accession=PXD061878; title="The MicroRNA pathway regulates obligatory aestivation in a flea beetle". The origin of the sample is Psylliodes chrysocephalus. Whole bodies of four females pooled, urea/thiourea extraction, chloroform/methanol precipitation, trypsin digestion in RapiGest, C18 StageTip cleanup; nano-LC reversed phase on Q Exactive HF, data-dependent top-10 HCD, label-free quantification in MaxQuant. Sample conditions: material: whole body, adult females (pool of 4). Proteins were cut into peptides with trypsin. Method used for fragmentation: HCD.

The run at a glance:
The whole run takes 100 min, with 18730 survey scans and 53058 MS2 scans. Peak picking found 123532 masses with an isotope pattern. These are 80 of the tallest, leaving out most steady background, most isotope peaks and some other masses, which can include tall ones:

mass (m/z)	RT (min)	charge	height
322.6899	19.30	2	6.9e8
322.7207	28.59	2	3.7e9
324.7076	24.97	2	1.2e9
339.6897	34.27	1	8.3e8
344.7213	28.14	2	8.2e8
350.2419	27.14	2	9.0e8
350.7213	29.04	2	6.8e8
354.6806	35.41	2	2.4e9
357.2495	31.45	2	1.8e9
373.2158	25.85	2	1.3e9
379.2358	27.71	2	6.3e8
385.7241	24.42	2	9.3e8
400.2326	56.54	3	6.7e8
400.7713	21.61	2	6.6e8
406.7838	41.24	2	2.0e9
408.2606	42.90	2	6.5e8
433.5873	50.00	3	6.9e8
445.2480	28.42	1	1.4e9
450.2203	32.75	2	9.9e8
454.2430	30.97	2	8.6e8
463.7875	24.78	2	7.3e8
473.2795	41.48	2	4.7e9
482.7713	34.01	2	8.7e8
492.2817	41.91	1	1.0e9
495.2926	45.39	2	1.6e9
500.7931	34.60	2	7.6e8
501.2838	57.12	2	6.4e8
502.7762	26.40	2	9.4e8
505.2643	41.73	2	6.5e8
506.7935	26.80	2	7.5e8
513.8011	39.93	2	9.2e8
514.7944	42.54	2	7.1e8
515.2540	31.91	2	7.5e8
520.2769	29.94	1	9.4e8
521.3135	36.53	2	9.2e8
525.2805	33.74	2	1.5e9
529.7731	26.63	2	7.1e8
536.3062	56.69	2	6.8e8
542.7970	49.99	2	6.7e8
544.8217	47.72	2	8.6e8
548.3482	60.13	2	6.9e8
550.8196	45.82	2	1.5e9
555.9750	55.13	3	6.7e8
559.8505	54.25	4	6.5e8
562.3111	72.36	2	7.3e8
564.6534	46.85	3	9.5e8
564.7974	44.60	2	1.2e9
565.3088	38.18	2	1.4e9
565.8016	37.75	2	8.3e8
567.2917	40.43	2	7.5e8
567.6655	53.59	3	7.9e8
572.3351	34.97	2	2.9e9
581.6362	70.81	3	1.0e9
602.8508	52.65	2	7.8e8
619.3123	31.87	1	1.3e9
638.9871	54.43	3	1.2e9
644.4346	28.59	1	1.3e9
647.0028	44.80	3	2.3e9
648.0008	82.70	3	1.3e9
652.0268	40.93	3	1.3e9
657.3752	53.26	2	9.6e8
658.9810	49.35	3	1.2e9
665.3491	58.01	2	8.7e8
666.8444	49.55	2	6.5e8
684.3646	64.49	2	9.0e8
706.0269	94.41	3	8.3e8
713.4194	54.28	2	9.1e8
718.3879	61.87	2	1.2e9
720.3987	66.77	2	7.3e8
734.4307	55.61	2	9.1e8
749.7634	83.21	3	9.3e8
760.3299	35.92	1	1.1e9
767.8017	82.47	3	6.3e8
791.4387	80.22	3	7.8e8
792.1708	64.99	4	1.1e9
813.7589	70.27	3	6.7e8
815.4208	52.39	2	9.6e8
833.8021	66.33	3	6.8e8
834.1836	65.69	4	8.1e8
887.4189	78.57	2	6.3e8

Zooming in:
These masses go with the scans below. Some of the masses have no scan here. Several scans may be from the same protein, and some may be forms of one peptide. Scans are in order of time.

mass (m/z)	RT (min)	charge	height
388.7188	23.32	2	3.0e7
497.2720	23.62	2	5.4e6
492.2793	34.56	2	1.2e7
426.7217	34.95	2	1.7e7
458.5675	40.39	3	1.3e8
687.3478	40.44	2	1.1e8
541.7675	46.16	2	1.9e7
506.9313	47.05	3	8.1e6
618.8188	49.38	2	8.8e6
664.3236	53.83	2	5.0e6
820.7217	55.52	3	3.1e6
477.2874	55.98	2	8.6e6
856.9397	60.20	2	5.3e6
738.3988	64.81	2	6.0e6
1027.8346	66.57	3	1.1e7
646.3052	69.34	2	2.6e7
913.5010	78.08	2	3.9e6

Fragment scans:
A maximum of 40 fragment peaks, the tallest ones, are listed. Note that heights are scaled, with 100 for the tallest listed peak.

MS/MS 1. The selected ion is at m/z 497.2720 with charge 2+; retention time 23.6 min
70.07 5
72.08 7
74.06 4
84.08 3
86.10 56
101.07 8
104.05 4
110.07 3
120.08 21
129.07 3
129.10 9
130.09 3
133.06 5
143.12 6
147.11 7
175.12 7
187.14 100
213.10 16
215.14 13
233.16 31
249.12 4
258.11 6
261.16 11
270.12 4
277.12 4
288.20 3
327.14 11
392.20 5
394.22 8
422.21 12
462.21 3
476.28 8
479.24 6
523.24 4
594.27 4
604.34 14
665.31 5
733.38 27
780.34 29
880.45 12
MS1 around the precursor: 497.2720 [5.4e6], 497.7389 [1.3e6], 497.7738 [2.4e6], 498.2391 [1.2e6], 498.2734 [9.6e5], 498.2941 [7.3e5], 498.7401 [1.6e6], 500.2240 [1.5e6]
Putative peptide: IFEQSTIR (confidence 90%) or LFKSQENK (confidence 5%)
The evidence is split between these peptides.
Assignments for the first candidate:
immonium T 74.06
immonium L/I 86.10
immonium Q 101.07
immonium F 120.08
y1 175.12
a2 233.16
b2 261.16
y2 288.20
y4 476.28
y5 604.34
y6 733.38
y7 880.45
Another precursor seems to contribute: TIDAAMNMK, 2+, precursor 497.74. Ions: y1 147.11, b2 215.14, y3 392.20, y4 523.24, y6 665.31, y7 780.34

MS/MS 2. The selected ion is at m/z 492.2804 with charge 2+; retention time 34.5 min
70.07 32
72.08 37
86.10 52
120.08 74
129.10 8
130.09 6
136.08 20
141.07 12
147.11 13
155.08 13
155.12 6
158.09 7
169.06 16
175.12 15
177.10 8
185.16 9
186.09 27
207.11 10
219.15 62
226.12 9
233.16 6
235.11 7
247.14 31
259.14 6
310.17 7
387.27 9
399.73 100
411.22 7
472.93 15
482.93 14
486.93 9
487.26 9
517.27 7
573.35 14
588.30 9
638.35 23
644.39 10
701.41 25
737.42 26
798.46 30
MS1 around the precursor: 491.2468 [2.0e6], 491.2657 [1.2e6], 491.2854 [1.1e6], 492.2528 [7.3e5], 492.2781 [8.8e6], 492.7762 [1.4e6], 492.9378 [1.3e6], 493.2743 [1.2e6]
Putative peptide: VFVGGLTYK (confidence 99%)
Protein: RRM domain-containing protein (PSYICH_LOCUS8262, A0A9P0CZB1)
Assignments:
immonium V 72.08
immonium L/I 86.10
immonium F 120.08
y1-H2O 129.10
y1-NH3 130.09
immonium Y 136.08
y1 147.11
a2 219.15
b2 247.14
y2 310.17
y3 411.22
y6 638.35
y7 737.42

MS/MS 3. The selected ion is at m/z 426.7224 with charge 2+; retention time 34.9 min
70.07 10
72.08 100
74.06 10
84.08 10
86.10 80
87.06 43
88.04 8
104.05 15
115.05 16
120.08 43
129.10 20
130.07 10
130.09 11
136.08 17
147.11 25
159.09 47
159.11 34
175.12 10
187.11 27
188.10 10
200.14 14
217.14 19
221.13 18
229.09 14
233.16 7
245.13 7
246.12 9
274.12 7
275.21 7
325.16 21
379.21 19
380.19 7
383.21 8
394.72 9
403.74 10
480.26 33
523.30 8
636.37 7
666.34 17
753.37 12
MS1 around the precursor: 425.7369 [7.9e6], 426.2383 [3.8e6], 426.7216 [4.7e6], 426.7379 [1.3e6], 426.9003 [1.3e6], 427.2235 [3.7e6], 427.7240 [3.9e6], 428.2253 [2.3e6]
Putative peptide: VSWTFGR (confidence 99%)
Protein: lactoylglutathione lyase (PSYICH_LOCUS5317, A0A9P0G8V7)
Assignments:
immonium V 72.08
immonium T 74.06
immonium F 120.08
immonium W 159.09
a2 159.11
y1 175.12
b2 187.11
int SW-CO 246.12
int SW 274.12
y5-NH3++ 325.16
y3 379.21
y4 480.26
y5 666.34
y6 753.37

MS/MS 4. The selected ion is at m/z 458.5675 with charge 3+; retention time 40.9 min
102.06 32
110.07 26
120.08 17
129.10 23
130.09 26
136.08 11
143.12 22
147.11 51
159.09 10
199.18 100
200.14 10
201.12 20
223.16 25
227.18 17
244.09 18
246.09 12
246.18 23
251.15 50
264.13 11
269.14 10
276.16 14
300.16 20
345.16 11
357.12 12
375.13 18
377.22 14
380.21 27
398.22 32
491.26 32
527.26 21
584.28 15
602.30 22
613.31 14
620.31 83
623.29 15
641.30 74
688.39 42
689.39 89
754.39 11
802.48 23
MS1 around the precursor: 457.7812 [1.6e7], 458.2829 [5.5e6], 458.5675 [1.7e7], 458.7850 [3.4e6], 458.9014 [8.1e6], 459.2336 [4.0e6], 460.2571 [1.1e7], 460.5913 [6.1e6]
Putative peptide: HLFEGGLENMVK (confidence 99%)
Protein: Troponin T (PSYICH_LOCUS3557, A0A9P0CMD6)
Assignments:
immonium E 102.06
immonium H 110.07
immonium F 120.08
y1-H2O 129.10
y1-NH3 130.09
y1 147.11
a2 223.16
int EN 244.09
int NM 246.09
y2 246.18
b2 251.15
b4++ 264.13
int GLE 300.16
int NMV 345.16
int ENM-H2O 357.12
int ENM 375.13
y3 377.22
b3-H2O 380.21
b3 398.22
y4 491.26
b4 527.26
b5 584.28
y5-H2O 602.30
a6 613.31
y5 620.31
b6-H2O 623.29
b6 641.30
b7 754.39

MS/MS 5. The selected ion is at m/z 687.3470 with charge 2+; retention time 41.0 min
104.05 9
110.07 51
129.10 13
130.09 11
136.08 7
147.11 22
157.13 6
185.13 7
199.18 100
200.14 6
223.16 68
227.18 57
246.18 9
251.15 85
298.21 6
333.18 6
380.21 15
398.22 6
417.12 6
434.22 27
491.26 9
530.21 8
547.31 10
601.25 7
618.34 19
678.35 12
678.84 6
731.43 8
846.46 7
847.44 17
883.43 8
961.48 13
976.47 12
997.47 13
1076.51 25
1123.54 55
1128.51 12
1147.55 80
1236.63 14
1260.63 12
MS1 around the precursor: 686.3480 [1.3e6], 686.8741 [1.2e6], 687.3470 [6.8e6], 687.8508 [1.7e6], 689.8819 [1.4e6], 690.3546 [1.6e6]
Same neutral mass as scan 4, at another charge and at about the same time. Shared peaks include that scan's b2, b3, y1, y2 and y4.
Putative peptide: HLFEGGLENMVK (confidence 99%)
Protein: Troponin T (PSYICH_LOCUS3557, A0A9P0CMD6)
Assignments:
immonium M 104.05
immonium H 110.07
y1-H2O 129.10
y1-NH3 130.09
y1 147.11
a2 223.16
y2 246.18
b2 251.15
b3-H2O 380.21
b3 398.22
y4 491.26
parent-H2O++ 678.35
parent-NH3++ 678.84
y8 847.44
b8 883.43
y9 976.47
b9 997.47
y10 1123.54
b10 1128.51
y11 1236.63

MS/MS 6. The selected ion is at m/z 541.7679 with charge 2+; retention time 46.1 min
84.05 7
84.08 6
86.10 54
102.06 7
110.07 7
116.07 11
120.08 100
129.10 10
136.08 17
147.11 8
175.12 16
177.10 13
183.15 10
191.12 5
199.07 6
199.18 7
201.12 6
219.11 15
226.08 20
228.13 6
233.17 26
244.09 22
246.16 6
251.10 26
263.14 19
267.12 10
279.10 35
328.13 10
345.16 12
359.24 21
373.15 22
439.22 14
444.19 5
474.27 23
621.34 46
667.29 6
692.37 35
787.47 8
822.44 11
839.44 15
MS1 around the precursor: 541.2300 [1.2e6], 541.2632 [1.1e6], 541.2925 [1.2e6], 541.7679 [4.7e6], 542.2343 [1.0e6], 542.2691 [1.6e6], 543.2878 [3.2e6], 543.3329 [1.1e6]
Putative peptide: ENFAFDIAR (confidence 99%)
Protein: TLC domain-containing protein (PSYICH_LOCUS7044, A0A9P0CWW2)
Assignments:
immonium E-H2O 84.05
immonium L/I 86.10
a1 102.06
immonium F 120.08
y1 175.12
int FA-CO 191.12
int FA 219.11
b2-H2O 226.08
b2 244.09
y2 246.16
y3 359.24
b3-H2O 373.15
b4-H2O 444.19
y4 474.27
y5 621.34
y6 692.37
y7 839.44

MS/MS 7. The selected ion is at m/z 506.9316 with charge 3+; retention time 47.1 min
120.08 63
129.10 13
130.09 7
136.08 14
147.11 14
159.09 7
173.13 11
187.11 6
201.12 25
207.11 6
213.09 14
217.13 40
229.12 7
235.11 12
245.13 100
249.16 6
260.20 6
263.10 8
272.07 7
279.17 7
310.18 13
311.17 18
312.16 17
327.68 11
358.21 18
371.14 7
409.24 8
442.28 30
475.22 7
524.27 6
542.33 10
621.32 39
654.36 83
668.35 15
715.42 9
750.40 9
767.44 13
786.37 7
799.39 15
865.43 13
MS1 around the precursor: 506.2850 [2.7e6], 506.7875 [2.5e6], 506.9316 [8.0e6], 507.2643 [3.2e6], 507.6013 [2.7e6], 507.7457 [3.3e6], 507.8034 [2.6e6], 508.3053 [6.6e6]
Putative peptide: GFGHIGVMVPDVYK (confidence 99%)
Protein: lactoylglutathione lyase (PSYICH_LOCUS5317, A0A9P0G8V7)
Assignments:
immonium F 120.08
y1-H2O 129.10
y1-NH3 130.09
immonium Y 136.08
y1 147.11
y2 310.18
y5++ 311.17
int VPD 312.16
y3 409.24
int PDVY 475.22
y4 524.27
y5 621.32
b7 668.35
b8 799.39

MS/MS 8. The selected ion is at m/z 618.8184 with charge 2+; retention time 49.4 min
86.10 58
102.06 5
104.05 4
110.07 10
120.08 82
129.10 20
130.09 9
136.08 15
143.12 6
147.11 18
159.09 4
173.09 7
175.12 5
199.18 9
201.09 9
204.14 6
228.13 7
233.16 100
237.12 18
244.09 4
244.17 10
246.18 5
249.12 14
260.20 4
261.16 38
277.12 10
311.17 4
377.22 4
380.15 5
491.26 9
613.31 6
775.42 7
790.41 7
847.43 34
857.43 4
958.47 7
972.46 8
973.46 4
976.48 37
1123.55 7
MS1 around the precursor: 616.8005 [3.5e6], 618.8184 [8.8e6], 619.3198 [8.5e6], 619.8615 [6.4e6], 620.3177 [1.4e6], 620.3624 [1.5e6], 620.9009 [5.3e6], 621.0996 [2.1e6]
Compared with scan 5, the neutral mass is about 137.06 Da lighter. The peaks in common include that scan's y1, y2, y4, y8, y9 and y10. Shifted by that mass: scan 5's b3 to 261.16 (b2 here).
Putative peptide: LFEGGLENMVK (confidence 99%)
Protein: Troponin T (PSYICH_LOCUS3557, A0A9P0CMD6)
Assignments:
immonium L/I 86.10
immonium E 102.06
immonium M 104.05
immonium F 120.08
y1-H2O 129.10
y1-NH3 130.09
y1 147.11
int GGL 228.13
a2 233.16
int EN 244.09
y2 246.18
int FE-CO 249.12
b2 261.16
int FE 277.12
y3 377.22
y4 491.26
y7 790.41
y8 847.43
y9-H2O 958.47
y9 976.48
y10 1123.55

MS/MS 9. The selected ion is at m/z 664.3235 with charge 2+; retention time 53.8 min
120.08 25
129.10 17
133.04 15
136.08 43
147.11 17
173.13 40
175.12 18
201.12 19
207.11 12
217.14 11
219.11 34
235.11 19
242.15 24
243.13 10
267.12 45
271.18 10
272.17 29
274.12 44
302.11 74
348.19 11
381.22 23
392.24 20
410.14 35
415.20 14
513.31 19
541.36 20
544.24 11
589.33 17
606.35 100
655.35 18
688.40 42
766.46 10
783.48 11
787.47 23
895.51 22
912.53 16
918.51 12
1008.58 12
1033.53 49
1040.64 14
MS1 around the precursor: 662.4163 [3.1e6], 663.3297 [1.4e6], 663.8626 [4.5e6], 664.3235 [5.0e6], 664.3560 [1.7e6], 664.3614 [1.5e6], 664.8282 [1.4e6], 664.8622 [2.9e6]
Putative peptide: YMDMVVTEALR (confidence 99%)
Protein: Cytochrome P450 (PSYICH_LOCUS5087, A0A9P0CLK3)
Assignments:
immonium Y 136.08
y1 175.12
a2 267.12
b3 410.14
y5 589.33
y6 688.40
y7 787.47
y8 918.51
y9 1033.53

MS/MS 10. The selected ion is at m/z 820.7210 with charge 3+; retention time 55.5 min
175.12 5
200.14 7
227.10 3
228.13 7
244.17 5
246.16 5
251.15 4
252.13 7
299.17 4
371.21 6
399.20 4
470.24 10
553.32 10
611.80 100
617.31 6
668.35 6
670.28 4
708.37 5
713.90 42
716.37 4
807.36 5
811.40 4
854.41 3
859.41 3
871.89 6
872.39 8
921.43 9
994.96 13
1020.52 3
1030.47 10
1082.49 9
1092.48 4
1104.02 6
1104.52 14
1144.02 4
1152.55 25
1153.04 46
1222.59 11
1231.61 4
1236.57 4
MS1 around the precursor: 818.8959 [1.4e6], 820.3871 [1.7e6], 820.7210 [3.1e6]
Putative peptide: GPPFAFVEFEDPRDADDAVHAR picked at isotope +2 (confidence 99%)
Protein: RRM domain-containing protein (PSYICH_LOCUS3405, A0A9P0CNZ3)
Assignments:
y1 175.12
y2 246.16
b3 252.13
a4 371.21
b4 399.20
b5 470.24
y5 553.32
y11++ 611.80
b6 617.31
y6 668.35
int PRDADD 670.28
b7 716.37
y14++ 807.36
y8 854.41
y15++ 871.89
y15++ 13C 872.39
y16++ 921.43
y17++ 994.96
y18++ 1030.47
y19++ 1104.02
y19++ 13C 1104.52
y20-NH3++ 1144.02
y20++ 1152.55
y20++ 13C 1153.04
y11 1222.59
b11 1236.57

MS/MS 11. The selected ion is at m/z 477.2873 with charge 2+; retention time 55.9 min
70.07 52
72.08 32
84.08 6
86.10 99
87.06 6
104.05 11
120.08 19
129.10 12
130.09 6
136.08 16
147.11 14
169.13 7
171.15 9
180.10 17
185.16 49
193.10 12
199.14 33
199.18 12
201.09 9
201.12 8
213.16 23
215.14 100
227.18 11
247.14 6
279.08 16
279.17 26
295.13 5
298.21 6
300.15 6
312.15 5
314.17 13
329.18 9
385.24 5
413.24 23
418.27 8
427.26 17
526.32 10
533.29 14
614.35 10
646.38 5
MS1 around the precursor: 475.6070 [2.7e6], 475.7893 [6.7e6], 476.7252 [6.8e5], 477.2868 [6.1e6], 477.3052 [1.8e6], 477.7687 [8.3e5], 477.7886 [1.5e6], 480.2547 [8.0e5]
Putative peptide: IVAEIVNPV (confidence 99%)
Protein: lactoylglutathione lyase (PSYICH_LOCUS5317, A0A9P0G8V7)
Assignments:
immonium P 70.07
immonium V 72.08
immonium L/I 86.10
immonium N 87.06
a2 185.16
int AE 201.09
b2 213.16
y2 215.14
int VAE 300.15
y3-NH3 312.15
int AEI 314.17
y3 329.18
a4 385.24
b4 413.24
b5 526.32

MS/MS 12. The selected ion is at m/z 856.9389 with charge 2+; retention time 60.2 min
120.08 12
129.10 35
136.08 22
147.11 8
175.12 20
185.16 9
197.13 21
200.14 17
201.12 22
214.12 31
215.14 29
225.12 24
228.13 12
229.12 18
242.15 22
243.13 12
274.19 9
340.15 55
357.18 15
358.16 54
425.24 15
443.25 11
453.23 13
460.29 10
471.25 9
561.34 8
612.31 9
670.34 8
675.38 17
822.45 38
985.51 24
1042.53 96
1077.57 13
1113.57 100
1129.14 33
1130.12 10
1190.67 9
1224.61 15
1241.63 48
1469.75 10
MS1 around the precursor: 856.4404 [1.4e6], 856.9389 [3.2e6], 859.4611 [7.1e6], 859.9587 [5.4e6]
Putative peptide: ELDLQAGYFNTSVVR picked at isotope +1 (confidence 99%)
Protein: TLC domain-containing protein (PSYICH_LOCUS7044, A0A9P0CWW2)
Assignments:
immonium F 120.08
immonium Y 136.08
y1 175.12
int LD-CO 201.12
a2 215.14
b2-H2O 225.12
int LD 229.12
int LQ 242.15
b2 243.13
y2 274.19
b3-H2O 340.15
int DLQ 357.18
b3 358.16
a4 443.25
b4-H2O 453.23
y4 460.29
b4 471.25
y5 561.34
y11-H2O++ 612.31
b6 670.34
y6 675.38
y7 822.45
y8 985.51
y9 1042.53
y10 1113.57
y11-NH3 1224.61
y11 1241.63
y13 1469.75

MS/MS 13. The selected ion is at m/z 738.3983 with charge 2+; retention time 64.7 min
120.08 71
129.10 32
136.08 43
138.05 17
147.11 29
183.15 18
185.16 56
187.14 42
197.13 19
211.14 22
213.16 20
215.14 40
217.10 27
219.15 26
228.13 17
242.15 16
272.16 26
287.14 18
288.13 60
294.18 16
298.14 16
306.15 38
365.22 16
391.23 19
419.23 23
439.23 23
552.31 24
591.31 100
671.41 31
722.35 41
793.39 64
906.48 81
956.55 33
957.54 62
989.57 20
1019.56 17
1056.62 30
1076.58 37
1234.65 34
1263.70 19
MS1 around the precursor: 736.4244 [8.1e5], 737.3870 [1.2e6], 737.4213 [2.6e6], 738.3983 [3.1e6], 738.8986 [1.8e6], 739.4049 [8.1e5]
Putative peptide: GAIGTGILAMPEAFK (confidence 99%)
Protein: Amino acid transporter transmembrane domain-containing protein (PSYICH_LOCUS2572, A0A9P0G3U7)
Assignments:
immonium F 120.08
y1-H2O 129.10
y1 147.11
b3 242.15
int IGT 272.16
y2 294.18
int PEA 298.14
y3 365.22
b6-H2O 439.23
b7-H2O 552.31
y5 591.31
y6 722.35
y7 793.39
y8 906.48
y9 1019.56
y10 1076.58
y12 1234.65

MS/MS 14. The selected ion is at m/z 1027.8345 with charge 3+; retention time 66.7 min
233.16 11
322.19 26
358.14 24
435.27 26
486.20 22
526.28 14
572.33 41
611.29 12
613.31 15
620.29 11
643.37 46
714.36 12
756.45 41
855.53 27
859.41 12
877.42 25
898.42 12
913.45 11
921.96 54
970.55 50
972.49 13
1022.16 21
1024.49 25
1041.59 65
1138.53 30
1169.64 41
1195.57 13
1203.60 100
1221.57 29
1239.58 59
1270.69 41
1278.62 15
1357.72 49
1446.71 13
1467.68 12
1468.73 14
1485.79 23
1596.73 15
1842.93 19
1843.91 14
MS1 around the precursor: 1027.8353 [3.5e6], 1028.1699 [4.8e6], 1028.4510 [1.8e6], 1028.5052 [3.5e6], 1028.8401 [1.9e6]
Putative peptide: LFQHSTYFNTPMEQSTQADVLAHLFR (confidence 75%)
Assignments:
a2 233.16
y2 322.19
int PME 358.14
y3 435.27
int PMEQ 486.20
b4 526.28
y4 572.33
b10-H2O++ 611.29
b5 613.31
b10++ 620.29
y5 643.37
b6 714.36
y6 756.45
y7 855.53
b7-H2O 859.41
b7 877.42
y16-NH3++ 913.45
y16++ 921.96
y8 970.55
y17++ 972.49
parent-NH3+++ 1022.16
b8 1024.49
y9 1041.59
b9 1138.53
y10 1169.64
b10-H2O 1221.57
b10 1239.58
y11 1270.69
y22++ 1278.62
y12 1357.72
b12 1467.68
y13 1485.79
b13 1596.73
y16 1842.93

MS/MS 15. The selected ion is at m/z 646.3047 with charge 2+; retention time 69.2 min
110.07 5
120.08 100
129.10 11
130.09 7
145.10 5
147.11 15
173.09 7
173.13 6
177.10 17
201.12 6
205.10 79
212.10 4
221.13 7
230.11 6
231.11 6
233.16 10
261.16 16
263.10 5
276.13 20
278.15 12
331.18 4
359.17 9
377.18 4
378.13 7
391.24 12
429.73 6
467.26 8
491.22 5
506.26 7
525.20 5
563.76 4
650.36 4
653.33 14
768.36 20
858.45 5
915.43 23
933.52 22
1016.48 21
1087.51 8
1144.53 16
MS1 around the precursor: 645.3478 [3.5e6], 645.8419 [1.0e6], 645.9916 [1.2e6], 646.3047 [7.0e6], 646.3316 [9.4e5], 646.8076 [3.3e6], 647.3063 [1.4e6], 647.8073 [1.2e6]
Putative peptide: FGATFDFDLMK (confidence 99%)
Protein: RNA 3'-terminal phosphate cyclase (PSYICH_LOCUS14539, A0A9P0DCR7)
Assignments:
immonium F 120.08
y1-H2O 129.10
y1-NH3 130.09
int AT-CO 145.10
y1 147.11
int AT 173.09
a2 177.10
b2 205.10
int GAT-H2O 212.10
int GAT 230.11
int FD 263.10
b3 276.13
y2 278.15
b4-H2O 359.17
b4 377.18
int DFD 378.13
y3 391.24
int DFDL 491.22
y4 506.26
int FDFD 525.20
y10-H2O++ 563.76
y5 653.33
y6 768.36
y7 915.43
y8 1016.48
y9 1087.51
y10 1144.53

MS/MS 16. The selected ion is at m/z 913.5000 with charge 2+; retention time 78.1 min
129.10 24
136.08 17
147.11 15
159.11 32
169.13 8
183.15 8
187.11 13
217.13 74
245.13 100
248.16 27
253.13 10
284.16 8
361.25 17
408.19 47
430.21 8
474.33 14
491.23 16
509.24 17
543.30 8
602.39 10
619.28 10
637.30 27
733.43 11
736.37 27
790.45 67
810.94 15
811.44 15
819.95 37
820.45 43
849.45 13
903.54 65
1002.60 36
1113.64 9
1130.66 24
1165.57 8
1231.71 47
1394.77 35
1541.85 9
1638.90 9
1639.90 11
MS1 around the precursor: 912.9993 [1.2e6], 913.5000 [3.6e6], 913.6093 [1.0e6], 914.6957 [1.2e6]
Putative peptide: SVPFYTQVLGMQLLTK picked at isotope +1 (confidence 99%)
Protein: lactoylglutathione lyase (PSYICH_LOCUS5317, A0A9P0G8V7)
Assignments:
y1-H2O 129.10
immonium Y 136.08
y1 147.11
a2 159.11
b2 187.11
int PF-CO 217.13
int PF 245.13
y2 248.16
b3 284.16
y3 361.25
int PFY 408.19
int LGMQ 430.21
y4 474.33
int PFYT 509.24
y5 602.39
int PFYTQ 637.30
y6 733.43
int PFYTQV 736.37
y7 790.45
y14-H2O++ 810.94
y14-NH3++ 811.44
y14++ 819.95
y14++ 13C 820.45
y8 903.54
y9 1002.60
y10-NH3 1113.64
y10 1130.66
y11 1231.71
y12 1394.77
y13 1541.85
y14 1638.90
y14 13C 1639.90

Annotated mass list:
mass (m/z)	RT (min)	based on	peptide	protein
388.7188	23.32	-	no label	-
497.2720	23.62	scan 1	IFEQSTIR	-
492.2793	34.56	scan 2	VFVGGLTYK	RRM domain-containing protein (A0A9P0CZB1)
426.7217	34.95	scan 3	VSWTFGR	lactoylglutathione lyase (A0A9P0G8V7)
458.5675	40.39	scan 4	HLFEGGLENMVK	Troponin T (A0A9P0CMD6)
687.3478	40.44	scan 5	HLFEGGLENMVK	Troponin T (A0A9P0CMD6)
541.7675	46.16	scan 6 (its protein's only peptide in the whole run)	ENFAFDIAR	TLC domain-containing protein (A0A9P0CWW2) (rests on one peptide)
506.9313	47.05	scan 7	GFGHIGVMVPDVYK	lactoylglutathione lyase (A0A9P0G8V7)
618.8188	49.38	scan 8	LFEGGLENMVK	Troponin T (A0A9P0CMD6)
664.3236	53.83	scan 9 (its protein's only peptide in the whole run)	YMDMVVTEALR	Cytochrome P450 (A0A9P0CLK3) (rests on one peptide)
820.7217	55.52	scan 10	GPPFAFVEFEDPRDADDAVHAR picked at isotope +2	RRM domain-containing protein (A0A9P0CNZ3)
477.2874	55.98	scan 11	IVAEIVNPV	lactoylglutathione lyase (A0A9P0G8V7)
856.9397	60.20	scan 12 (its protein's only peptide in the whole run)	ELDLQAGYFNTSVVR picked at isotope +1	TLC domain-containing protein (A0A9P0CWW2) (rests on one peptide)
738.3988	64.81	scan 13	GAIGTGILAMPEAFK	Amino acid transporter transmembrane domain-containing protein (A0A9P0G3U7)
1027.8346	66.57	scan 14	LFQHSTYFNTPMEQSTQADVLAHLFR (uncertain)	-
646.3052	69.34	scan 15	FGATFDFDLMK	RNA 3'-terminal phosphate cyclase (A0A9P0DCR7)
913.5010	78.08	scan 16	SVPFYTQVLGMQLLTK picked at isotope +1	lactoylglutathione lyase (A0A9P0G8V7)

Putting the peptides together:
- Scans 3, 7, 11 and 16: 4 peptides of lactoylglutathione lyase (PSYICH_LOCUS5317, A0A9P0G8V7). These scans cover residues 104-119, 150-156, 185-198 and 240-248 of its 248 residues.
- Scans 4, 5 and 8: 2 peptides of Troponin T (PSYICH_LOCUS3557, A0A9P0CMD6). These scans cover residues 283-294 of its 383 residues.
- Scans 6 and 12: 2 peptides of TLC domain-containing protein (PSYICH_LOCUS7044, A0A9P0CWW2). These scans cover residues 138-146 and 280-294 of its 368 residues.